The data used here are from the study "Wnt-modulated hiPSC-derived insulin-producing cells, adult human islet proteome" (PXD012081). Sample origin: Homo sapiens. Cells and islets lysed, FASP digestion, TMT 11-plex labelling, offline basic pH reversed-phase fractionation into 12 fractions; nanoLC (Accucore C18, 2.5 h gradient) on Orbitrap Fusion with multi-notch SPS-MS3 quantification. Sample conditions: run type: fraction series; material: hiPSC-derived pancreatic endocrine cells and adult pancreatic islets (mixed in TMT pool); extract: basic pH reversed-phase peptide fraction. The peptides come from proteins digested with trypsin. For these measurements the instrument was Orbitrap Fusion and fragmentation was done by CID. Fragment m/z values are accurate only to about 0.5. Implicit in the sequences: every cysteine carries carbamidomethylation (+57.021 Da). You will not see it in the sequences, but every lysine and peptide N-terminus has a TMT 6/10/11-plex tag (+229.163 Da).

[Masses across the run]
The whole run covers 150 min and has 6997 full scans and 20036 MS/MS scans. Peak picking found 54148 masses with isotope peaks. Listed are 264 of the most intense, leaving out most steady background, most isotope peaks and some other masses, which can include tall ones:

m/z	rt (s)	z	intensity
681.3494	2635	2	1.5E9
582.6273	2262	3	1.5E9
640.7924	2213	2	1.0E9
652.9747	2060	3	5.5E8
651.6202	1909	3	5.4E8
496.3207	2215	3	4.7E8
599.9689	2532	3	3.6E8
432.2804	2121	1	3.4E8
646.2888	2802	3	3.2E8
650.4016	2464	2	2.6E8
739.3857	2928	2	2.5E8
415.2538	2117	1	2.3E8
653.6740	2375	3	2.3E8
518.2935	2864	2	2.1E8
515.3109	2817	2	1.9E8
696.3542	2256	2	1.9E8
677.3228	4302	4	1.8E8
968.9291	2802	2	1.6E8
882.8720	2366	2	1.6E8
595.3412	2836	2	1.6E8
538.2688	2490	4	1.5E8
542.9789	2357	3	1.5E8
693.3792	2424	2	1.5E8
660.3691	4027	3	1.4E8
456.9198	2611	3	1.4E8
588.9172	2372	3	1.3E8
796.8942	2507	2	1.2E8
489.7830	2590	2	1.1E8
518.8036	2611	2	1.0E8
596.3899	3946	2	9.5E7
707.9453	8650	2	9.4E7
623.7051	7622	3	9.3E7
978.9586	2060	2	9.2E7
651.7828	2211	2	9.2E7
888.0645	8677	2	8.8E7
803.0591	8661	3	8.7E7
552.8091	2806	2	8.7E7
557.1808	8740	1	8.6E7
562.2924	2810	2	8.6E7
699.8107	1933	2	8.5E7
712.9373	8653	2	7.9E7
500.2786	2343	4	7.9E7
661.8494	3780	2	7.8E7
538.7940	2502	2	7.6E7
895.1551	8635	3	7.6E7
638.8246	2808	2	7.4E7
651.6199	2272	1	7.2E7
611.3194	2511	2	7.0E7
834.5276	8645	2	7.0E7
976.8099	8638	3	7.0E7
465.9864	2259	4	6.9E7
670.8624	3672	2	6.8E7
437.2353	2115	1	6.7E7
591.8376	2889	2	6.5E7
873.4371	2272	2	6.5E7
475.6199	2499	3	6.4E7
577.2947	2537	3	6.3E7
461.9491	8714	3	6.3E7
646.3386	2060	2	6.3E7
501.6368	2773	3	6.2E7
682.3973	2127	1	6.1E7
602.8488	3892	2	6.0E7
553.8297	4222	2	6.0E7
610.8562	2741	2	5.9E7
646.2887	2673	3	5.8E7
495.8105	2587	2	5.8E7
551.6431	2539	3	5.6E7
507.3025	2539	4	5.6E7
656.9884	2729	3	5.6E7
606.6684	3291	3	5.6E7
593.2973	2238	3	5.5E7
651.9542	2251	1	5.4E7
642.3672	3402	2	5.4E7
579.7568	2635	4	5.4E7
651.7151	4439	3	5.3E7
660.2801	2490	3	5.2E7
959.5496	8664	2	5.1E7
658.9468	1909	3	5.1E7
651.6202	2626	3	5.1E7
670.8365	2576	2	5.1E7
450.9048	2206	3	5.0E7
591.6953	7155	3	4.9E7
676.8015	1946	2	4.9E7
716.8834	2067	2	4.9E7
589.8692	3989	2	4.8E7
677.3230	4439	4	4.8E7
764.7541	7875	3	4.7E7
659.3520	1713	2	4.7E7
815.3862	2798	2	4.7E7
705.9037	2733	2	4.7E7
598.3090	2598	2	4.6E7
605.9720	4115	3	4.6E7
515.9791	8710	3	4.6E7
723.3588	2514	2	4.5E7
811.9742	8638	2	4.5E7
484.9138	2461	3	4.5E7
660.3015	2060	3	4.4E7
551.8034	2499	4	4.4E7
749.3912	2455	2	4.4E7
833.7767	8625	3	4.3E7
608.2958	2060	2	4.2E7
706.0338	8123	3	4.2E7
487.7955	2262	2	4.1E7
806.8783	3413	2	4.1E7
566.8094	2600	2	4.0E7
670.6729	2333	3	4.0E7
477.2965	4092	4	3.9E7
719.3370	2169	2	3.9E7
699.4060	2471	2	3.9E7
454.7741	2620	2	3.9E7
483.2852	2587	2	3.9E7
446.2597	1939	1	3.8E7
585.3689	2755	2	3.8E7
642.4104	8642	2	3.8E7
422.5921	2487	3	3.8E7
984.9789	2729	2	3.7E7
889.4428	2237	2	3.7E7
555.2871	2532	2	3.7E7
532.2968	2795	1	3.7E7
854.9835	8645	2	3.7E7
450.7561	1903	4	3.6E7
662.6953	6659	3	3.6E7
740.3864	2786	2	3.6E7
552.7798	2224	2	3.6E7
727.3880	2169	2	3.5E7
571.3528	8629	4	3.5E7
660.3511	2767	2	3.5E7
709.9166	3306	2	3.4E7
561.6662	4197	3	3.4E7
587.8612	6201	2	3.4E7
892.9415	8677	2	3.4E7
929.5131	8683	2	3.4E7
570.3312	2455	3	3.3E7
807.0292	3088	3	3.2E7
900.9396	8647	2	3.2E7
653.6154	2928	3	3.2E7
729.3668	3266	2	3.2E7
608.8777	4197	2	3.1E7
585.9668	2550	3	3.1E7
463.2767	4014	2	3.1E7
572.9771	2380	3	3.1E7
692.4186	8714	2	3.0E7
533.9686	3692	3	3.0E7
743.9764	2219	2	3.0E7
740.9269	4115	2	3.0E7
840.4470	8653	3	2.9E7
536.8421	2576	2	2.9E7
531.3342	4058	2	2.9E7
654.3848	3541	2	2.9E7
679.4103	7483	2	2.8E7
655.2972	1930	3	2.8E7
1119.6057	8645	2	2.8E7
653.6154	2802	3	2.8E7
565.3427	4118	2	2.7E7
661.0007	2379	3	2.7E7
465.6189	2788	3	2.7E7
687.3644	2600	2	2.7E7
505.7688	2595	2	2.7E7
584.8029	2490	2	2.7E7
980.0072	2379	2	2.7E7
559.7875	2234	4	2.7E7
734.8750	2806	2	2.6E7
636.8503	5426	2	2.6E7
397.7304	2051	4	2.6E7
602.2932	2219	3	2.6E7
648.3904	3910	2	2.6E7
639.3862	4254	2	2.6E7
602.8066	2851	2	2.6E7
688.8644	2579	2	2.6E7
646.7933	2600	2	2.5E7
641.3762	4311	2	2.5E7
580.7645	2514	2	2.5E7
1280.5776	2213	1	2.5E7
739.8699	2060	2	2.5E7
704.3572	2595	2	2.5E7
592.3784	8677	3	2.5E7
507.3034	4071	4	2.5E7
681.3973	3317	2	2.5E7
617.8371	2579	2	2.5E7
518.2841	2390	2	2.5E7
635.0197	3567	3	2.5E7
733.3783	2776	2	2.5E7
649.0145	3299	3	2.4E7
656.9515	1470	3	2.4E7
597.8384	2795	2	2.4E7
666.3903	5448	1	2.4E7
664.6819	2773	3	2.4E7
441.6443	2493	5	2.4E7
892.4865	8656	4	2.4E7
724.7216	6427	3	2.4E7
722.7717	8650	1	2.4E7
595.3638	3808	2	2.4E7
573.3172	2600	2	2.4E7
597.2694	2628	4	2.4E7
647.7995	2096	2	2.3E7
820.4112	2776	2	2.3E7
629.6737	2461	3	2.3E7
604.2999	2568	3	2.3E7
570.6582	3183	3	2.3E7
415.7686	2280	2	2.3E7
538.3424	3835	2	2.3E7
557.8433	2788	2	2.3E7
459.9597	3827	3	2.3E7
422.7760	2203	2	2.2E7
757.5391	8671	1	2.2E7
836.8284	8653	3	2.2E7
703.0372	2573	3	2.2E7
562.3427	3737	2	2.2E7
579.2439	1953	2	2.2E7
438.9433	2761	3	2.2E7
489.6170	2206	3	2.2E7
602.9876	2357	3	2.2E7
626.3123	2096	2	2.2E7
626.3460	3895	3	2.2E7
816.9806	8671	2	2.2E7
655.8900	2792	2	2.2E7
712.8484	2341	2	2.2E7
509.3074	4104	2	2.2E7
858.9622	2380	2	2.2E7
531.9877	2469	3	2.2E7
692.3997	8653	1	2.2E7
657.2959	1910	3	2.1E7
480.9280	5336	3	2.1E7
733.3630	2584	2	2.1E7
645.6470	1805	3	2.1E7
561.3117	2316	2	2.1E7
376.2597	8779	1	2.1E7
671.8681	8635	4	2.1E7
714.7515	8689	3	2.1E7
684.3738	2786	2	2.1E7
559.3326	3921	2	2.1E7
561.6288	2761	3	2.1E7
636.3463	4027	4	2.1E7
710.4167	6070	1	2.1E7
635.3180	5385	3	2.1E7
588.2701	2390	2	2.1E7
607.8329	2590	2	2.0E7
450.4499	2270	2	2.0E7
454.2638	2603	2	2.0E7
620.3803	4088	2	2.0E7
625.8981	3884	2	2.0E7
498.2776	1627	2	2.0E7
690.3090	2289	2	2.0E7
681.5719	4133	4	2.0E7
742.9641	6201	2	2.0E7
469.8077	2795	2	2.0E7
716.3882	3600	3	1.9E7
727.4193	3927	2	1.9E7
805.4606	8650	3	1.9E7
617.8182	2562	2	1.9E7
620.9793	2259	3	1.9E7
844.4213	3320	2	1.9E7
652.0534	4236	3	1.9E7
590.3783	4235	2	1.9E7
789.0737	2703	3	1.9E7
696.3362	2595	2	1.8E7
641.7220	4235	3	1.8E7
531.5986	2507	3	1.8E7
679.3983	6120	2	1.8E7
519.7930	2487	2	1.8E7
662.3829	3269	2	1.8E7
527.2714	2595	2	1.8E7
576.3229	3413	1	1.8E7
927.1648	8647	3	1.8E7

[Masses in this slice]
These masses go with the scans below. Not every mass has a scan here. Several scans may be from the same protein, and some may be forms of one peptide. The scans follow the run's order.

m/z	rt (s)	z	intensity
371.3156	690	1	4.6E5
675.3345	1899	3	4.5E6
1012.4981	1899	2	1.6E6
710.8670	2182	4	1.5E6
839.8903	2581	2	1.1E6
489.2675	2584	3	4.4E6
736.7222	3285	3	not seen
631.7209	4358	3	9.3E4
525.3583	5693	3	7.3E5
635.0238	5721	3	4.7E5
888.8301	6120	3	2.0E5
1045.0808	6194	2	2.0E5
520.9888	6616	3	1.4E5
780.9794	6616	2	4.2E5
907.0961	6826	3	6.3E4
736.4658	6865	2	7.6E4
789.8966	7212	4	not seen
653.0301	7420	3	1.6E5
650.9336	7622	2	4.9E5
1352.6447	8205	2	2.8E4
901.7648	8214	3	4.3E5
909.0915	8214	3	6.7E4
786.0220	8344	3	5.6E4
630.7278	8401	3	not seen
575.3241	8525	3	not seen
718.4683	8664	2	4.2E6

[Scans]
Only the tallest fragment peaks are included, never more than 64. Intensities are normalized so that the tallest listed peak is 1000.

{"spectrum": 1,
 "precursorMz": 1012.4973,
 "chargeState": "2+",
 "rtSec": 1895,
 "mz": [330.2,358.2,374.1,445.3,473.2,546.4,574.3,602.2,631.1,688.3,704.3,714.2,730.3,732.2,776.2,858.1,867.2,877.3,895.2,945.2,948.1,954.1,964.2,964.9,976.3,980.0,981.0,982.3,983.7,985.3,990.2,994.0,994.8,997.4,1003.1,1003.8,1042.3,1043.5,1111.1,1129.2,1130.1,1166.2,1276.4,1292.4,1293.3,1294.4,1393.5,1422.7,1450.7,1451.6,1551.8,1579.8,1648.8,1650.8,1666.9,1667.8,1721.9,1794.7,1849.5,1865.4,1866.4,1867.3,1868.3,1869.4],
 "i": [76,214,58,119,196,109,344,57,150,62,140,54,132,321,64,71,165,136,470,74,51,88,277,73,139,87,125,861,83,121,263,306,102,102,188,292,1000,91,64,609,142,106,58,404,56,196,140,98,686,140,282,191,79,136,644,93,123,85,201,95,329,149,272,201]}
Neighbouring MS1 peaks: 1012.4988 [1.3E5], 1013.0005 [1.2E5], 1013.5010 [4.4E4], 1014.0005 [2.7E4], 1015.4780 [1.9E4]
Top hit: QSEGTYSPSQQEVAGAR (99%)
Identified fragments:
a1: 330.2
b1: 358.2
y4: 374.1
b2: 445.3
y5 or y9^2: 473.2
b3: 574.3
y6: 602.2
b4: 631.1
y13-18^2: 688.3
a5: 704.3
b5-18: 714.2
y7: 730.3
b5: 732.2
y8: 858.1
a6: 867.2
b6-18: 877.3
b6: 895.2
y9: 945.2
b7-18: 964.2
b7: 982.3
precursor-18^2: 1003.1
y10: 1042.3
y11: 1129.2
y11 isotope: 1130.1
b9: 1166.2
b10-18: 1276.4
y12: 1292.4
y12 isotope: 1293.3
b10: 1294.4
y13: 1393.5
b11: 1422.7
y14: 1450.7
y14 isotope: 1451.6
y15: 1579.8
y16-18: 1648.8
b13: 1650.8
y16: 1666.9
y16 isotope: 1667.8
b16: 1849.5

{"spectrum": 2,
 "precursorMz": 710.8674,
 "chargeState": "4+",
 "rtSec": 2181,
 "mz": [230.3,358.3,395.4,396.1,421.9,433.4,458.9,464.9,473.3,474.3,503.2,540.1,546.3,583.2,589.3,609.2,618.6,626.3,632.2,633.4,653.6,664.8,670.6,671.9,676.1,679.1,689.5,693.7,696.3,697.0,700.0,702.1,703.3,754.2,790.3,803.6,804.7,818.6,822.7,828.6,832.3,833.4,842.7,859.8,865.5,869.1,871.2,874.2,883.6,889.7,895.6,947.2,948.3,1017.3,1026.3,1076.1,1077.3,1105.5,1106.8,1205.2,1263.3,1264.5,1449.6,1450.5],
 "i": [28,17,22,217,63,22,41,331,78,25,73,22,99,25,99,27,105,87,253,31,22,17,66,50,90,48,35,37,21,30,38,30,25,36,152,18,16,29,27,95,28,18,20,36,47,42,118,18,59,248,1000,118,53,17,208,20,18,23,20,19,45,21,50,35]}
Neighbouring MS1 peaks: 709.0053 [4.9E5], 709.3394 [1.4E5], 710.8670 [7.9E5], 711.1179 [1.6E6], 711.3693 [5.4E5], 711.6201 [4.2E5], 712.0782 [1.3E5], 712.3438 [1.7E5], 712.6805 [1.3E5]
Top hit: QDTEEDEEEDEKDKGK (99%)
Identified fragments:
y3^2: 396.1
b2: 473.3
b2 isotope: 474.3
a3 or y8^3: 546.3
y9^3: 589.3
y10-18^3 or y10-17^3: 626.3
y10^3 or y5^2: 632.2
y6^2: 696.3
y8^2: 818.6
y15^3: 828.6
b5: 832.3
b5 isotope: 833.4
b6: 947.2
b6 isotope: 948.3
b13^2: 1026.3
b10: 1449.6
b10 isotope: 1450.5

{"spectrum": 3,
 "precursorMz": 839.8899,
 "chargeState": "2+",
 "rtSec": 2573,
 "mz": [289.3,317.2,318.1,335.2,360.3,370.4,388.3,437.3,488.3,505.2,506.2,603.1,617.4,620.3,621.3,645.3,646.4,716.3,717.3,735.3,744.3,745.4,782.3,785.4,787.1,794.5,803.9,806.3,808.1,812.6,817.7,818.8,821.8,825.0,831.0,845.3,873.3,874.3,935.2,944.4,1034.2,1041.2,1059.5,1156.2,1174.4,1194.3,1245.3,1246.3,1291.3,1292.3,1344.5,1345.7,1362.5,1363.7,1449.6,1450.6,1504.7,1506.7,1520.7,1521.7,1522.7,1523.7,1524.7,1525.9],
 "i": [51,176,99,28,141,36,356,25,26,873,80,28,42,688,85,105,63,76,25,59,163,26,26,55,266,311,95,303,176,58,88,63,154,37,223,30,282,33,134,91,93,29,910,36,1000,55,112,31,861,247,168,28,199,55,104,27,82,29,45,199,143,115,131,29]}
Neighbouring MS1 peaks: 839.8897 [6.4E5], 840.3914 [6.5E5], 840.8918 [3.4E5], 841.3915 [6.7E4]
Top hit: SAPCVEADDAVCR (99%)
Identified fragments:
a1: 289.3
b1: 317.2
y2: 335.2
a2: 360.3
b2: 388.3
y4: 505.2
y4 isotope: 506.2
y5-17: 603.1
a4: 617.4
y5: 620.3
y5 isotope: 621.3
b4: 645.3
a5: 716.3
y6: 735.3
b5: 744.3
b5 isotope: 745.4
y7: 806.3
precursor-18^2: 831.0
a6: 845.3
b6: 873.3
b6 isotope: 874.3
y8: 935.2
b7: 944.4
y9: 1034.2
b8-18: 1041.2
b8: 1059.5
b9-18: 1156.2
b9: 1174.4
y10: 1194.3
b10: 1245.3
b10 isotope: 1246.3
y11: 1291.3
y11 isotope: 1292.3
b11: 1344.5
b11 isotope: 1345.7
y12: 1362.5
y12 isotope: 1363.7
b12: 1504.7

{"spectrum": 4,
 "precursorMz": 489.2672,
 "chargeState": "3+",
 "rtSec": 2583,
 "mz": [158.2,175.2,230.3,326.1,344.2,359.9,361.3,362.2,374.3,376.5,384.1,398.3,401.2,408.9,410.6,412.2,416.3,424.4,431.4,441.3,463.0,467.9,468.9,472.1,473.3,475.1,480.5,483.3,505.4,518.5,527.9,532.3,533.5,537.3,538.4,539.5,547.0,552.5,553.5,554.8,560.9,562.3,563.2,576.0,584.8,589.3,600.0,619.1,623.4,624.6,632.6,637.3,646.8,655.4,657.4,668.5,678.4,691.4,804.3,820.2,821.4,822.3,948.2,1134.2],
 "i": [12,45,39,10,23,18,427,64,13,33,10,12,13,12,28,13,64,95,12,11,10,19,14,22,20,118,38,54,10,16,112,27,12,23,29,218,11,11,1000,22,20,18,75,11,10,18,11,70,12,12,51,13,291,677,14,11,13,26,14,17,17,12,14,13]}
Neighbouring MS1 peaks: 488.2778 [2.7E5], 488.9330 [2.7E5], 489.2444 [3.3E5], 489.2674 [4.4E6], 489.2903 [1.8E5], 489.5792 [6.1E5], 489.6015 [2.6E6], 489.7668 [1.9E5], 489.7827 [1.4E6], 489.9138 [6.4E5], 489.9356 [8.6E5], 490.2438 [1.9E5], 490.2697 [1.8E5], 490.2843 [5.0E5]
Top hit: MKEEEWR (95%)
Identified fragments:
y1: 175.2
y2-17: 344.2
y2 or b1: 361.3
b3^2: 424.4
precursor-18^3: 483.3
y6^2 or b5^2: 553.5
b6^2: 646.8

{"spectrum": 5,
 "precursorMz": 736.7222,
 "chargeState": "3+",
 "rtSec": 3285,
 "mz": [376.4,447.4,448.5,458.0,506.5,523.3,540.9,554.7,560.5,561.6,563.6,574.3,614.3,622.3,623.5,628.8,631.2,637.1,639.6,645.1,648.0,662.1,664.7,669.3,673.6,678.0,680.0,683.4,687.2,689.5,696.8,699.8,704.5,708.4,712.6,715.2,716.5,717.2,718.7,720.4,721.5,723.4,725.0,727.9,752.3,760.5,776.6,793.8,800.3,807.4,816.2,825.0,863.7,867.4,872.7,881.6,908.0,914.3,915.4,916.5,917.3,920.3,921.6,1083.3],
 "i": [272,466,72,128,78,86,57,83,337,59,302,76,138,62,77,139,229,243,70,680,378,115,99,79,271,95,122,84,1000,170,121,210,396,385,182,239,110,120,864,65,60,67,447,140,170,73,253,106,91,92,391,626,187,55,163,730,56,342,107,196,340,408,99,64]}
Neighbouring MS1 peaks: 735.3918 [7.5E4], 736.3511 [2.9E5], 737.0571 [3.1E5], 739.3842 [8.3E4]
Top hit: GHVYNNPNYGSSELAK (99%)
Identified fragments:
y1: 376.4
y2: 447.4
y2 isotope: 448.5
b6^2: 458.0
b3: 523.3
y3: 560.5
y3 isotope: 561.6
b8^2: 563.6
b9^2: 645.1
y10^2: 648.0
b10^2: 673.6
y4: 689.5
b11^2: 717.2
b12^2: 760.5
y5: 776.6
b5: 800.3
b13-18^2: 816.2
b13^2: 825.0
y6: 863.7
b14-18^2: 872.7
b14^2: 881.6
b15-18^2: 908.0
b15^2: 917.3
y7: 920.3

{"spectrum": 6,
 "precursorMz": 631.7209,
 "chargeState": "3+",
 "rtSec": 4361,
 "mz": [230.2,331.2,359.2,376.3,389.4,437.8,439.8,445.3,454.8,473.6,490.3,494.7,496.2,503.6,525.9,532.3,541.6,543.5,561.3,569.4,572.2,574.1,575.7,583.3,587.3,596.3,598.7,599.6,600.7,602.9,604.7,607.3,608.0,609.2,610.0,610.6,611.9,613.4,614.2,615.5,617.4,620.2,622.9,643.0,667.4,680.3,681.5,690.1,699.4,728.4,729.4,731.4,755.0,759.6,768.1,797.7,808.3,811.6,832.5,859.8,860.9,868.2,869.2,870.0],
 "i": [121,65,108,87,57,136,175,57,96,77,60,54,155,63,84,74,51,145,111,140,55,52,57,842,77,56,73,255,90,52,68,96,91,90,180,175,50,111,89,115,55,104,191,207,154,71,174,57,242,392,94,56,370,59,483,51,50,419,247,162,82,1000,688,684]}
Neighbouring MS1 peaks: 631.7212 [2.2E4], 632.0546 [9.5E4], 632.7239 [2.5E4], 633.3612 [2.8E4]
Top hit: EHLAQKPVFLPR (99%)
Identified fragments:
a1: 331.2
b1: 359.2
b8^3: 454.8
b2: 496.2
y4: 532.3
y7^2: 543.5
b6^2: 583.3
y8^2: 607.3
y5-18: 613.4
b7-18^2: 622.9
y9^2: 643.0
b4: 680.3
b8^2: 681.5
y10^2: 699.4
y6: 728.4
y6 isotope: 729.4
b9^2: 755.0
y11^2: 768.1
b10^2: 811.6

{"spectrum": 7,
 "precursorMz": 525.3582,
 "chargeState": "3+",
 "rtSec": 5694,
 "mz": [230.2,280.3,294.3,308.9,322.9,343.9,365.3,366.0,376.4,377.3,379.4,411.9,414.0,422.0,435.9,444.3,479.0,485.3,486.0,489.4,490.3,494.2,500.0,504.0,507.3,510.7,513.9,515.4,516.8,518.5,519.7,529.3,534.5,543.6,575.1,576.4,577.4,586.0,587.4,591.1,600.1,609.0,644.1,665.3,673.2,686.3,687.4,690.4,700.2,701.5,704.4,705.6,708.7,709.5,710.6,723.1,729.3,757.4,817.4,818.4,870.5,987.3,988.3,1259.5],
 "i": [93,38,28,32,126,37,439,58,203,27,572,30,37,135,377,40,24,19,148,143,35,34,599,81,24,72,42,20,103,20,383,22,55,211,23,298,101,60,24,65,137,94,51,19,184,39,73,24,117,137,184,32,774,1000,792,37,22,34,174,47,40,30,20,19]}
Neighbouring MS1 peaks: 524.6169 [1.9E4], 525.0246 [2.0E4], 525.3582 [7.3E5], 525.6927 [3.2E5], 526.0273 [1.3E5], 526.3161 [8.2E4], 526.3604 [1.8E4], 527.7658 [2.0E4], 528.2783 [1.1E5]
Top hit: KGILQSLK (99%)
Identified fragments:
b1^2: 294.3
b2^2: 322.9
y1: 376.4
y1 isotope: 377.3
b3^2: 379.4
b4^2: 435.9
y2: 489.4
y2 isotope: 490.3
b5^2: 500.0
precursor-18^3: 519.7
b6-18^2: 534.5
b6^2: 543.6
y3: 576.4
y3 isotope: 577.4
b1: 587.4
b7^2: 600.1
y4-17: 687.4
y4: 704.4
y4 isotope: 705.6
b3: 757.4
y5: 817.4
y5 isotope: 818.4
b4: 870.5

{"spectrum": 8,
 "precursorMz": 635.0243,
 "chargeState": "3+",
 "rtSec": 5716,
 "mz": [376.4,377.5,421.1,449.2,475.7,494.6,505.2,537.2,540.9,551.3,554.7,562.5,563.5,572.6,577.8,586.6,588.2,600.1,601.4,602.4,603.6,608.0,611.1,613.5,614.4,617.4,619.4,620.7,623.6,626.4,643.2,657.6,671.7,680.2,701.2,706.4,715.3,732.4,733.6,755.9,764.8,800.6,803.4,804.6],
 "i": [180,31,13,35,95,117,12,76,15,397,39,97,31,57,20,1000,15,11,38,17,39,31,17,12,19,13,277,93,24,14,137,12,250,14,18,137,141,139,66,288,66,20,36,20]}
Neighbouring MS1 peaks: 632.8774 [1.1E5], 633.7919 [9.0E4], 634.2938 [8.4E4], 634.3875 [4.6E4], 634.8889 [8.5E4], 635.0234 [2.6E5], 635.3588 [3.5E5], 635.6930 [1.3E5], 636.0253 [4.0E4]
Top hit: IHEACM[Oxidation]LALGSVK (99%)
Identified fragments:
y1: 376.4
y1 isotope: 377.5
b6^2: 494.6
y3: 562.5
y3 isotope: 563.5
b8^2: 586.6
y4-18: 601.4
y4-18 isotope: 602.4
y4: 619.4
b9^2: 643.2
b10^2: 671.7
b11^2: 715.3
y5: 732.4
y5 isotope: 733.6
b12^2: 764.8
y6: 803.4

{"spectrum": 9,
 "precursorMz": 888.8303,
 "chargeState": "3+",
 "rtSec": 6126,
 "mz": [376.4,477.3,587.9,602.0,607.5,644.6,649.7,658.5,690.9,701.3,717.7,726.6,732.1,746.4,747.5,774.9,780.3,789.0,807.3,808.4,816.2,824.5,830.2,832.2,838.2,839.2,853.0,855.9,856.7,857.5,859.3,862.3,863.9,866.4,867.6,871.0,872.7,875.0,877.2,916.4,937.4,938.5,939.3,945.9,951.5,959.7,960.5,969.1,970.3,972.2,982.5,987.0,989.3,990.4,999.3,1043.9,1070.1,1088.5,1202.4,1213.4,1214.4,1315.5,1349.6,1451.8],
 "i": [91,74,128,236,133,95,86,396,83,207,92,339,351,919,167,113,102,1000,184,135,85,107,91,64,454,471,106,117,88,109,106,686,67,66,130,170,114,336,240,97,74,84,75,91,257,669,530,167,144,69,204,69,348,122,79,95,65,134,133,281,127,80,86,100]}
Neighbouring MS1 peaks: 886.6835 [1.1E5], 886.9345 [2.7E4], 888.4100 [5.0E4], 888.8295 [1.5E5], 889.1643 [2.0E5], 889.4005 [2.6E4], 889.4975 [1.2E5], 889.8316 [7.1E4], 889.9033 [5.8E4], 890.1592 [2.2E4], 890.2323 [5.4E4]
Top hit: KINNNCIFNVNEPATTK (99%)
Identified fragments:
y1: 376.4
y2: 477.3
y9^2 or b6^2: 602.0
b7^2: 658.5
y11^2 or b8^2: 732.1
y5: 746.4
y5 isotope: 747.5
b9^2: 789.0
b10^2: 838.2
y6: 875.0
b12^2: 959.7
y7: 989.3
y7 isotope: 990.4
b13-18^2: 999.3
b14^2: 1043.9
y8: 1088.5
y9 or b6: 1202.4
b7: 1315.5
y10: 1349.6

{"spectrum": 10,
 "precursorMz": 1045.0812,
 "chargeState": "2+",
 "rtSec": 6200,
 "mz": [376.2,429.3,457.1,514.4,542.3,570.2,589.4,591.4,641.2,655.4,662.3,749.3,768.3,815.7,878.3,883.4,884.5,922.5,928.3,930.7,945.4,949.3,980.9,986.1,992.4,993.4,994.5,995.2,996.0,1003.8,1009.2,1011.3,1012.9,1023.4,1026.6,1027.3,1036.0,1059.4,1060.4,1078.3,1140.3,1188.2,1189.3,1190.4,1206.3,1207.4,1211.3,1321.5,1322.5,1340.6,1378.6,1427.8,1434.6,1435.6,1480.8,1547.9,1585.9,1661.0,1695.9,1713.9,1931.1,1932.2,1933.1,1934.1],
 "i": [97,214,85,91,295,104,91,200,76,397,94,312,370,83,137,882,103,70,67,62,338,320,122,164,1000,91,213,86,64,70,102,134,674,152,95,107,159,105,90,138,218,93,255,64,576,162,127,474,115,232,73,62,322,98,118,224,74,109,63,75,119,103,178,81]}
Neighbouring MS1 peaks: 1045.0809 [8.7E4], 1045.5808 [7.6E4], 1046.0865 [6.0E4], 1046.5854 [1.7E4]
Top hit: AQLLLDQEAESASQK (99%)
Identified fragments:
y1: 376.2
b2: 429.3
a3: 514.4
b3: 542.3
y3: 591.4
b4: 655.4
y4: 662.3
y5: 749.3
b5: 768.3
y6: 878.3
b6: 883.4
b6 isotope: 884.5
y7: 949.3
b7-17: 994.5
b7: 1011.3
precursor-18^2: 1036.0
y8: 1078.3
b8: 1140.3
y9: 1206.3
y9 isotope: 1207.4
b9: 1211.3
y10: 1321.5
b10: 1340.6
b11: 1427.8
y11: 1434.6
y11 isotope: 1435.6
y12: 1547.9
b13: 1585.9
y13: 1661.0
b14-18: 1695.9
b14: 1713.9

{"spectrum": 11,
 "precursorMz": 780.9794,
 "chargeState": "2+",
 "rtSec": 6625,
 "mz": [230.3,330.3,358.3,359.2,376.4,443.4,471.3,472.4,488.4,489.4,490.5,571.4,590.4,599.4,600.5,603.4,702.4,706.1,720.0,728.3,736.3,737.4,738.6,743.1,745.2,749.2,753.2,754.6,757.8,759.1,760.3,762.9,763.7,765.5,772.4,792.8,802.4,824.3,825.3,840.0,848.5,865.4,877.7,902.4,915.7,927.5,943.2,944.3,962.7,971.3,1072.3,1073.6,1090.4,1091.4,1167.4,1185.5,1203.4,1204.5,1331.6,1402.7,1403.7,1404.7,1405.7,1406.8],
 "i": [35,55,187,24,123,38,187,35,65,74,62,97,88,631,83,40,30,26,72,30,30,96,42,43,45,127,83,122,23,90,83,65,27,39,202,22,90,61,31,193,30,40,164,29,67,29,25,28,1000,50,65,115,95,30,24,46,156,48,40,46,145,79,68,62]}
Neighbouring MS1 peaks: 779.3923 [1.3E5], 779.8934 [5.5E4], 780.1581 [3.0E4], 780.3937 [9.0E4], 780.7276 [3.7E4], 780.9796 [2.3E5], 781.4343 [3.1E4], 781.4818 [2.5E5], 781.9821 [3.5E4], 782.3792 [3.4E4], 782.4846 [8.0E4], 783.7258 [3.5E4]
Top hit: QLQPQFTLK (99%)
Identified fragments:
a1: 330.3
b1: 358.3
y1: 376.4
a2: 443.4
b2: 471.3
y2: 489.4
a3: 571.4
y3: 590.4
b3: 599.4
b3 isotope: 600.5
y4: 737.4
y5-17: 848.5
y6: 962.7
y7-17: 1073.6

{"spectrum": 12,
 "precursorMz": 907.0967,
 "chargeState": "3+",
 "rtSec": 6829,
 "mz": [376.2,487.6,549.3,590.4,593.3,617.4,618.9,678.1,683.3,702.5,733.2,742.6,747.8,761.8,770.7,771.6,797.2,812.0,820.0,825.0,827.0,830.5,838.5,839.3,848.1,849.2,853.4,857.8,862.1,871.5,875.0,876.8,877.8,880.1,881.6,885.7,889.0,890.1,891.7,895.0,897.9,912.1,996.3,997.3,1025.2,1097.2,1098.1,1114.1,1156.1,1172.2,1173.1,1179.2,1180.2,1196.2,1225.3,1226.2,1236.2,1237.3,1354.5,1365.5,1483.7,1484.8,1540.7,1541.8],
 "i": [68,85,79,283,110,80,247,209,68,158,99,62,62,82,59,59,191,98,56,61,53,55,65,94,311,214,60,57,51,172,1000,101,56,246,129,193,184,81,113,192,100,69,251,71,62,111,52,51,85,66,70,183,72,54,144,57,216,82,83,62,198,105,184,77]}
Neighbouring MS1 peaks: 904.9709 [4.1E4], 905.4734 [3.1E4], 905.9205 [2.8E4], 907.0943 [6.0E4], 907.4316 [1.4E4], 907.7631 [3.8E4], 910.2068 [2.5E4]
Top hit: SVASQFFTQEEGPGIDGM[Oxidation]TTSER (99%)
Identified fragments:
y11^2: 590.4
y5: 593.3
y12^2: 618.9
y13^2: 683.3
b11-18^2: 733.2
y14^2: 747.8
b12-18^2: 761.8
b12^2: 770.7
y7: 797.2
y15^2: 812.0
b14^2: 848.1
y16-18^2: 853.4
y16^2: 862.1
y8-17 or b15-18^2: 895.0
y8: 912.1
b7: 996.3
b7 isotope: 997.3
y9: 1025.2
b8: 1097.2
b8 isotope: 1098.1
b20-18^2: 1156.1
y11: 1179.2
y11 isotope: 1180.2
b9: 1225.3
b9 isotope: 1226.2
y12: 1236.2
y12 isotope: 1237.3
b10: 1354.5
y13: 1365.5
b11: 1483.7
b11 isotope: 1484.8
b12: 1540.7
b12 isotope: 1541.8

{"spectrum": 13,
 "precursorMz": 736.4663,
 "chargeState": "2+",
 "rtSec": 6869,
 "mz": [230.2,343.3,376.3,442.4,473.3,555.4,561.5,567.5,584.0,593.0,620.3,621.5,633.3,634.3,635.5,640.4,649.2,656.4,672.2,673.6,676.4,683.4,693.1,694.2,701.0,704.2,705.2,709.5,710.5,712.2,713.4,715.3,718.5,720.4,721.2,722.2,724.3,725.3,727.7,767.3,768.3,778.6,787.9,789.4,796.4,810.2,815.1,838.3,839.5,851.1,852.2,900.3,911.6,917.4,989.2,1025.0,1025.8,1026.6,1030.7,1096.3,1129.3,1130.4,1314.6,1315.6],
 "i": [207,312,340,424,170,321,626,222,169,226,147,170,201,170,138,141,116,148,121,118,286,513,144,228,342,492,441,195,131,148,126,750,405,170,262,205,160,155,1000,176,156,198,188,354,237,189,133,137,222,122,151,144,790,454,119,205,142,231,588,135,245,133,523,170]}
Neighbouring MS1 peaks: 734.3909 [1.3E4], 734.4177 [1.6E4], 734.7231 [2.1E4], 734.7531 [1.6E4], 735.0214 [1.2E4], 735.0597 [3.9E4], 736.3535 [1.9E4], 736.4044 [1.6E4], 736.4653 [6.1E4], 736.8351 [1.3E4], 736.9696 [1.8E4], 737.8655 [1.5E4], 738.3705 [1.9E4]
Top hit: LVLQIDNAK (99%)
Identified fragments:
b1: 343.3
y1: 376.3
b2: 442.4
b3: 555.4
y3: 561.5
y4: 676.4
b4: 683.4
precursor-18^2: 727.7
b5-18: 778.6
y5: 789.4
b5: 796.4
b6: 911.6
y6: 917.4
y7: 1030.7

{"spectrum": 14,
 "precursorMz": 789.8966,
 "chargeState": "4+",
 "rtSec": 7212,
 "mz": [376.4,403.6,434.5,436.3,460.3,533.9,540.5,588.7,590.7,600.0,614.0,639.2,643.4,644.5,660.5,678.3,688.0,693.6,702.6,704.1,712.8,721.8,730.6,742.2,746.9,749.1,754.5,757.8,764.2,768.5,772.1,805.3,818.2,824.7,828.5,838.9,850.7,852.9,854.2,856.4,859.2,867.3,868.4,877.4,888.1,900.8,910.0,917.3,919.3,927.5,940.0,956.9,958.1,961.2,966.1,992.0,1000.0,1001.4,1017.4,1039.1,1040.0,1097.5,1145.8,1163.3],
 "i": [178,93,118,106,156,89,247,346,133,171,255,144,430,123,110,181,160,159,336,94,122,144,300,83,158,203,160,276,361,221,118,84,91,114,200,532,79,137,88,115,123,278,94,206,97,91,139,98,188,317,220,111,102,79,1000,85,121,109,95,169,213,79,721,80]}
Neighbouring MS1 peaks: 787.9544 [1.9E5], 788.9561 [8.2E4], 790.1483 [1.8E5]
Top hit: D[Dehydrated]GSGDSHPDFPEDADIDLKDVDK (40%); or DGSGD[Dehydrated]SHPDFPEDADIDLKDVDK (40%); or DGS[Dehydrated]GDSHPDFPEDADIDLKDVDK (5%); or another sequence or form (15%)
Identified fragments for the leading candidate:
y1: 376.4
b7^2: 434.5
b9^2: 540.5
y6^2: 588.7
b10^2: 614.0
b5: 643.4
b5 isotope: 644.5
y8^2: 702.6
b6: 730.6
y16^3: 764.2
y18^3: 838.9
b15^2 or y19^3: 877.4
y13^2: 966.1
y14^2: 1040.0
y15^2: 1097.5
y16^2: 1145.8

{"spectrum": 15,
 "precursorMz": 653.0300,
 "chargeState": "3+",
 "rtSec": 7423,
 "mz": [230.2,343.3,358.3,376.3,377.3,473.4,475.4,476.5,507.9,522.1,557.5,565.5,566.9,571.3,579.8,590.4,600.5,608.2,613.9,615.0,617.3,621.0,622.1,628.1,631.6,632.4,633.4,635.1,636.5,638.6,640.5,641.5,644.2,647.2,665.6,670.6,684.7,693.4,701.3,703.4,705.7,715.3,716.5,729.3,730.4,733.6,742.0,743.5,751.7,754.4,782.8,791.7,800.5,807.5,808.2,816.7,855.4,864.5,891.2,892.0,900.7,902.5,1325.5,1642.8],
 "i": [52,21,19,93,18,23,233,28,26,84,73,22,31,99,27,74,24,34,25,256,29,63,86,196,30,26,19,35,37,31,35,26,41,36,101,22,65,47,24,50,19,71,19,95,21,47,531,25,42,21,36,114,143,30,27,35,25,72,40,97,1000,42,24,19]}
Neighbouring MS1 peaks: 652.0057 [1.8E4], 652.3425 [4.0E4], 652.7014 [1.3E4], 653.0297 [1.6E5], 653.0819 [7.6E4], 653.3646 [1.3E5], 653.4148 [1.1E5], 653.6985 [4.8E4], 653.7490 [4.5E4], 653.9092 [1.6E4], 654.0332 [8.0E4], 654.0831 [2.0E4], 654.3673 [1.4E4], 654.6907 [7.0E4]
Top hit: QNQEYQVLLDVK with a sodium ion in place of a proton (+21.982 Da) (unlocalised) (90%)
Identified fragments:
y1: 376.3
y1 isotope: 377.3
y2: 475.4
y2 isotope: 476.5
b6^2: 522.1
b7^2: 571.3
y3: 590.4
b3: 600.5
b8^2: 628.1
precursor-18^3: 647.2
y9-18^2: 670.6
b9^2: 684.7
y4: 703.4
b10^2: 742.0
y10^2: 743.5
b11^2 or y11-18^2: 791.7
y11^2: 800.5
y5: 816.7

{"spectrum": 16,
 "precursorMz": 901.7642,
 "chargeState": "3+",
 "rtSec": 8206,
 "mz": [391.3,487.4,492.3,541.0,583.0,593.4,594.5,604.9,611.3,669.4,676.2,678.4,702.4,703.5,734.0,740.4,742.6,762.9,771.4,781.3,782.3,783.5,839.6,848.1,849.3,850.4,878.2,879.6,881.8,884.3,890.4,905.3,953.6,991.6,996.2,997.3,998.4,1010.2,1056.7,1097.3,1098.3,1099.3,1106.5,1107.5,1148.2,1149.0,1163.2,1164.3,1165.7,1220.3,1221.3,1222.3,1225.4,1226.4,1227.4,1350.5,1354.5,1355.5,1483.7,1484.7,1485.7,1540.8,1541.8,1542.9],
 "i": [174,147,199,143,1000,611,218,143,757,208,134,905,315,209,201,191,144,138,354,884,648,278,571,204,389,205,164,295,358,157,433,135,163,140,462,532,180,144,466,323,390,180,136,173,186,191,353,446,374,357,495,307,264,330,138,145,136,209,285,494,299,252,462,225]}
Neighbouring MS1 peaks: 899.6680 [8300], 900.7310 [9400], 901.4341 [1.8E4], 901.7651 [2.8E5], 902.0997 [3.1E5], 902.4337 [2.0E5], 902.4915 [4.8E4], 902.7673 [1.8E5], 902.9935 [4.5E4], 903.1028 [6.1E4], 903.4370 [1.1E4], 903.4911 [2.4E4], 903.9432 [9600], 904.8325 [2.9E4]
Against scan 12, this peptide measures about 16.00 Da lighter. Recurring here: scan 12's b7, b8, b9, b10, b11, b12, b14^2 and y5. Shifted by that mass: scan 12's y7 to 781.3, y11 to 1163.2, y12 to 1220.3.
Top hit: SVASQFFTQEEGPGIDGMTTSER (99%)
Identified fragments:
y7^2 or y3: 391.3
y4: 492.3
y5: 593.4
y5 isotope: 594.5
b5: 702.4
b11^2: 742.6
y7: 781.3
b14^2: 848.1
b6: 849.3
b6 isotope: 850.4
y8-18: 878.2
b7: 996.2
b8: 1097.3
b19^2: 1106.5
y11: 1163.2
y12: 1220.3
b9: 1225.4
b10: 1354.5
b11: 1483.7
b12: 1540.8

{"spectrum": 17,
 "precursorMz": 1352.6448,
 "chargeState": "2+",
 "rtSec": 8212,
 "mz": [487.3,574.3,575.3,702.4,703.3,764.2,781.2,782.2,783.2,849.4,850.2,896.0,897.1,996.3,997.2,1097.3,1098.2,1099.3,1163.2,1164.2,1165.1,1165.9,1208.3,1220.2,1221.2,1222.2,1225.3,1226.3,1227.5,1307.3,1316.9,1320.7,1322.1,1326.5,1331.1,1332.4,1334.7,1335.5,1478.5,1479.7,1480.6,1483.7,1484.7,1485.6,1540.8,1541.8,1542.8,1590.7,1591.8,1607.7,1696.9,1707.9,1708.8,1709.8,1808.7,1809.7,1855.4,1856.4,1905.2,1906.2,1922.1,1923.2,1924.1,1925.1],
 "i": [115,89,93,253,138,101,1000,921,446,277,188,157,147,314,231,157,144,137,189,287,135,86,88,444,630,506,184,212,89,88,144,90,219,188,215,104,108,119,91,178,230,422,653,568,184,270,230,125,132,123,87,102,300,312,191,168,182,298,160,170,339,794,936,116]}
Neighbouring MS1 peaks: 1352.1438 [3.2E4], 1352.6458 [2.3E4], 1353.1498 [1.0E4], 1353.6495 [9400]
Top hit: SVASQFFTQEEGPGIDGMTTSER as its M+1 isotope (85%); or SVASQFFTQ[Deamidated]EEGPGIDGMTTSER (10%)
Identified fragments for the leading candidate:
b3: 487.3
b4: 574.3
b5: 702.4
b5 isotope: 703.3
y7-17: 764.2
y7: 781.2
b6: 849.4
b6 isotope: 850.2
b7: 996.3
b7 isotope: 997.2
b8: 1097.3
y12: 1220.2
b9: 1225.3
a10: 1326.5
y14: 1478.5
b11: 1483.7
b12: 1540.8
y16: 1707.9

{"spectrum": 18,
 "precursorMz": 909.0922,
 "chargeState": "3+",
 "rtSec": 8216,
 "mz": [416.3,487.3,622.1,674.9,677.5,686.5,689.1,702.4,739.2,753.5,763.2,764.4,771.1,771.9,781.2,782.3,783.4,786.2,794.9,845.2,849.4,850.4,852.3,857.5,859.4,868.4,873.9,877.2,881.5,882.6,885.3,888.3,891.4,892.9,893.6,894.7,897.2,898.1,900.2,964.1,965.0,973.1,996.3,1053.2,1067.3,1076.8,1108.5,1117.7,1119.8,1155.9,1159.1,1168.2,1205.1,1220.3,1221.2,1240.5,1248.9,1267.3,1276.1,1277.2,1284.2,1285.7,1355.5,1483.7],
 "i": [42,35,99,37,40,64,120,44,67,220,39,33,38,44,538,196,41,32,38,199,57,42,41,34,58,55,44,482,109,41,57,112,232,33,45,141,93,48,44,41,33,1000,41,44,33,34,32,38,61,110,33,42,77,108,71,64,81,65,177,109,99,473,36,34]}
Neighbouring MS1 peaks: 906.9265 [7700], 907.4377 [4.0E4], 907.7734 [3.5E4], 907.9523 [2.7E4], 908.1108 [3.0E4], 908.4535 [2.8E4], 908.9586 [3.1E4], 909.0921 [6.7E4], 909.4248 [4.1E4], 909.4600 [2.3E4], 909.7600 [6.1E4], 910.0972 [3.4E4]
Top hit: SVASQFFTQEEGPGIDGMTTSER, carrying a sodium ion in place of a proton (+21.982 Da) at an undetermined site (40%); or another sequence or form (60%)
Identified fragments:
b2: 416.3
b3: 487.3
y13^2: 686.5
b5: 702.4
b11^2: 753.5
y7: 781.2
y7 isotope: 782.3
b6: 849.4
b16^2: 973.1
b19^2: 1117.7
y21^2: 1155.9
b20^2: 1168.2
y22^2: 1205.1
b22^2: 1276.1

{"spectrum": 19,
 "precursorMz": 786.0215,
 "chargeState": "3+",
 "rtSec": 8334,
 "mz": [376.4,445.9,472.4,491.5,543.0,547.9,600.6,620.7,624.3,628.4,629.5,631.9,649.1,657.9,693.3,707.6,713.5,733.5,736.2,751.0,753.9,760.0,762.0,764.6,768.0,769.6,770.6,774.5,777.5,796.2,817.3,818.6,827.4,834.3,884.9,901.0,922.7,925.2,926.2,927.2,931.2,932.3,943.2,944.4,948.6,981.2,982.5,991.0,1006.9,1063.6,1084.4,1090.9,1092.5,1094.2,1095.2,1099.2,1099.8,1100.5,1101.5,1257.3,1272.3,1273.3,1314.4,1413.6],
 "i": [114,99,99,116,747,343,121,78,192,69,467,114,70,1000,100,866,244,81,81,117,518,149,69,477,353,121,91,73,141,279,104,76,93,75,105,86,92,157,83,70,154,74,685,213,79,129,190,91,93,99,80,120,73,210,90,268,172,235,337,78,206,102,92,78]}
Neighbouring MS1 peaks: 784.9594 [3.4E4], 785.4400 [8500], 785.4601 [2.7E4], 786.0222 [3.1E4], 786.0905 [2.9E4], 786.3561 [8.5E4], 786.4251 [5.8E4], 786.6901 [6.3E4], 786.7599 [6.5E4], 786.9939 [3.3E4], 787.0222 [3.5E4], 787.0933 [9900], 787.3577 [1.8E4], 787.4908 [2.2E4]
Top hit: SENNCFLYGVFN[Deamidated]GYDGNR (95%)
Identified fragments:
b2: 445.9
b3-17: 543.0
y5: 624.3
y11^2: 631.9
b9^2: 657.9
b10^2: 707.6
y13^2: 762.0
y7: 796.2
b5: 834.3
y8-18: 925.2
y8-18 isotope: 926.2
y8: 943.2
y8 isotope: 944.4
b14^2: 948.6
b6: 981.2
b7: 1094.2
b7 isotope: 1095.2
y10: 1099.2
b8: 1257.3
b9: 1314.4
b10: 1413.6

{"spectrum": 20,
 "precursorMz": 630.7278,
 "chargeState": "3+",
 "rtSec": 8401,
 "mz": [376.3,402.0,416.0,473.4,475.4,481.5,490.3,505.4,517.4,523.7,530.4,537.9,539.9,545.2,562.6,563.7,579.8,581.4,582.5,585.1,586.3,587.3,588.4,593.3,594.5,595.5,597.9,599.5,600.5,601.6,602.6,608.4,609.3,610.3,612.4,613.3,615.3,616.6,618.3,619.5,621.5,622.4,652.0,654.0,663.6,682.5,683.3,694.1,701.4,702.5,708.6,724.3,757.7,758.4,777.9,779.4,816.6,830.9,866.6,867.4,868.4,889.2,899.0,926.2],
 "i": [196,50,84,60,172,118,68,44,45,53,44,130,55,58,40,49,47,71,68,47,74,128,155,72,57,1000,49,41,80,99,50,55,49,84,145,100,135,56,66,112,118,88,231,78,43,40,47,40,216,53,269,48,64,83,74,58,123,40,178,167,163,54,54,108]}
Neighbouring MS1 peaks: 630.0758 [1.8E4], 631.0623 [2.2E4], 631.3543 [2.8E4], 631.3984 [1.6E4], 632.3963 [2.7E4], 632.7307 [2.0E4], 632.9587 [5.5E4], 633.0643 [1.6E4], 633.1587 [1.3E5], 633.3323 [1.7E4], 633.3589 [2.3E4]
Top hit: NKEMLDILVK (99%)
Identified fragments:
y1: 376.3
b3^2: 416.0
y2: 475.4
b4^2: 481.5
b5^2: 537.9
y3: 588.4
y8^2 or b6^2: 595.5
b7^2: 652.0
b2 or y4: 701.4
b8^2: 708.6
y5: 816.6

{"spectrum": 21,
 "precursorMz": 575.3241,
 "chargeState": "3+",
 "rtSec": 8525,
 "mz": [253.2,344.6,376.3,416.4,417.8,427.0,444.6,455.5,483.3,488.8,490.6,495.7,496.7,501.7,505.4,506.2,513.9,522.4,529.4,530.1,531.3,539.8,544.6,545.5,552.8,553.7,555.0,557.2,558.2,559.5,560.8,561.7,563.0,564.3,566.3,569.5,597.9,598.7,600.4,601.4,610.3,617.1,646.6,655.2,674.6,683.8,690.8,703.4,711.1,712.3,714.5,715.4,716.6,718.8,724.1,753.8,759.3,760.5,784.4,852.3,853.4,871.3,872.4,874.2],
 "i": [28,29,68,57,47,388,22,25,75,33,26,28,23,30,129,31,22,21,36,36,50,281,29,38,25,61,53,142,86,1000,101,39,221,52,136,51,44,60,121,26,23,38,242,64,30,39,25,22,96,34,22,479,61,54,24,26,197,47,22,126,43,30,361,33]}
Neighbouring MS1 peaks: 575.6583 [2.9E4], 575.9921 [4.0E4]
Top hit: EATDLLHDALQIR (99%)
Identified fragments:
y3: 416.4
y7^2: 427.0
b7^2: 505.4
y4: 529.4
b3: 531.3
y9^2: 539.8
b8^2: 563.0
y5: 600.4
y5 isotope: 601.4
y6: 715.4
b5: 759.3
b5 isotope: 760.5
y7: 852.3
y7 isotope: 853.4
b6: 872.4

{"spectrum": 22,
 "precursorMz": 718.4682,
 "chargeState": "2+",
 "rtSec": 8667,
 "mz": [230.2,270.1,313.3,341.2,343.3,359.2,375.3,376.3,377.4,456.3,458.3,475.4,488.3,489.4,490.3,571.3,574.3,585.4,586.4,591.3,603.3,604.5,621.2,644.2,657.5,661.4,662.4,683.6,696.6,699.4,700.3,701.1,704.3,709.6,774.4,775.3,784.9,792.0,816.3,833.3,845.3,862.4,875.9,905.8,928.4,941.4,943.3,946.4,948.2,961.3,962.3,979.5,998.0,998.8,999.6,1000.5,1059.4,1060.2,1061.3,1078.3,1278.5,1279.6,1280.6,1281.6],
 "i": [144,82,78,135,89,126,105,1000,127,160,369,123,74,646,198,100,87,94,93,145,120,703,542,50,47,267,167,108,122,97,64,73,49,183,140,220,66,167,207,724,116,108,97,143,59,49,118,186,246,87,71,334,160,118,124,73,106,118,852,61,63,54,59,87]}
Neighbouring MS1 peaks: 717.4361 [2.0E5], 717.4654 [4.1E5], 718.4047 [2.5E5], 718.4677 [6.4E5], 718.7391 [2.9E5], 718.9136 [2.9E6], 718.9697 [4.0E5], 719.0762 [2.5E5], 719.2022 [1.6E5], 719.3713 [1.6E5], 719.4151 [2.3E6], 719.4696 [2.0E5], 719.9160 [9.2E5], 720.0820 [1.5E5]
Top hit: FLTAISVVK (99%)
Identified fragments:
y1-17: 359.2
y1: 376.3
y2-17: 458.3
y2: 475.4
y3: 574.3
b3: 591.3
y4: 661.4
precursor-18^2: 709.6
y5: 774.4
b5: 775.3
y6: 845.3
b6: 862.4
y7-18: 928.4
y7: 946.4

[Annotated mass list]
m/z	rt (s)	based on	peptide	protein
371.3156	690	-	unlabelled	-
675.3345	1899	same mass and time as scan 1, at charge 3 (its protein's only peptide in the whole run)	QSEGTYSPSQQEVAGAR	CRB2 (rests on one peptide)
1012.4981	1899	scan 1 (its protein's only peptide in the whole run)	QSEGTYSPSQQEVAGAR	CRB2 (rests on one peptide)
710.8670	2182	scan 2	QDTEEDEEEDEKDKGK	NUDC
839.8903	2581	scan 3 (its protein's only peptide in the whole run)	SAPCVEADDAVCR	NGFR (rests on one peptide)
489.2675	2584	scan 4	MKEEEWR	SIN3A
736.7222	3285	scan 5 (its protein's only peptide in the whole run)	GHVYNNPNYGSSELAK	AADAC (rests on one peptide)
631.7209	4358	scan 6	EHLAQKPVFLPR	SIN3A
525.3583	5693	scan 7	KGILQSLK	AGTPBP1
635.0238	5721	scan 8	IHEACM[Oxidation]LALGSVK	IPO9
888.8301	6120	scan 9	KINNNCIFNVNEPATTK	GNPAT
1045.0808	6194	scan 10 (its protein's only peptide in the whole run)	AQLLLDQEAESASQK	ARHGAP29 (rests on one peptide)
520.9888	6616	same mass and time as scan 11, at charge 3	QLQPQFTLK	VANGL2
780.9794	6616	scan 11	QLQPQFTLK	VANGL2
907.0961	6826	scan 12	SVASQFFTQEEGPGIDGM[Oxidation]TTSER	SYMPK
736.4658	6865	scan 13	LVLQIDNAK	KRT36 (or a close relative), a contaminant
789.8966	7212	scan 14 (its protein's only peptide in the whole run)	D[Dehydrated]GSGDSHPDFPEDADIDLKDVDK (site uncertain)	PPID (rests on one peptide)
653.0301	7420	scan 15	QNQEYQVLLDVK with a sodium ion in place of a proton (+21.982 Da); the site is not settled	KRT36 (or a close relative), a contaminant
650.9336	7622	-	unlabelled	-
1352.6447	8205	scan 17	SVASQFFTQEEGPGIDGMTTSER as its M+1 isotope	SYMPK
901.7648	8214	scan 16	SVASQFFTQEEGPGIDGMTTSER	SYMPK
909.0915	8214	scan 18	SVASQFFTQEEGPGIDGMTTSER and a sodium ion in place of a proton (+21.982 Da), position not fixed by the fragments (only a guess)	SYMPK, if the peptide is right
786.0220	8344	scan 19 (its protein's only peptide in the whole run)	SENNCFLYGVFN[Deamidated]GYDGNR	TAB1 (rests on one peptide)
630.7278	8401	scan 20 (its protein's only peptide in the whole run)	NKEMLDILVK	ARHGAP10 (rests on one peptide)
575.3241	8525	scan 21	EATDLLHDALQIR	KLC3
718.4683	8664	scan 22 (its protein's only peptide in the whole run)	FLTAISVVK	PAXIP1 (rests on one peptide)

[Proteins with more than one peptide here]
- Scans 4 and 6: 2 peptides of Paired amphipathic helix protein Sin3a (SIN3A, Q96ST3). These scans cover residues 701-707 and 1117-1128 of its 1273 residues.
- Scans 13 and 15: 2 peptides of Keratin, type I cuticular Ha6 (KRT36, O76013), a common contaminant. These scans cover residues 164-172 and 372-383 of its 467 residues. 1 of the peptides could also come from a close relative.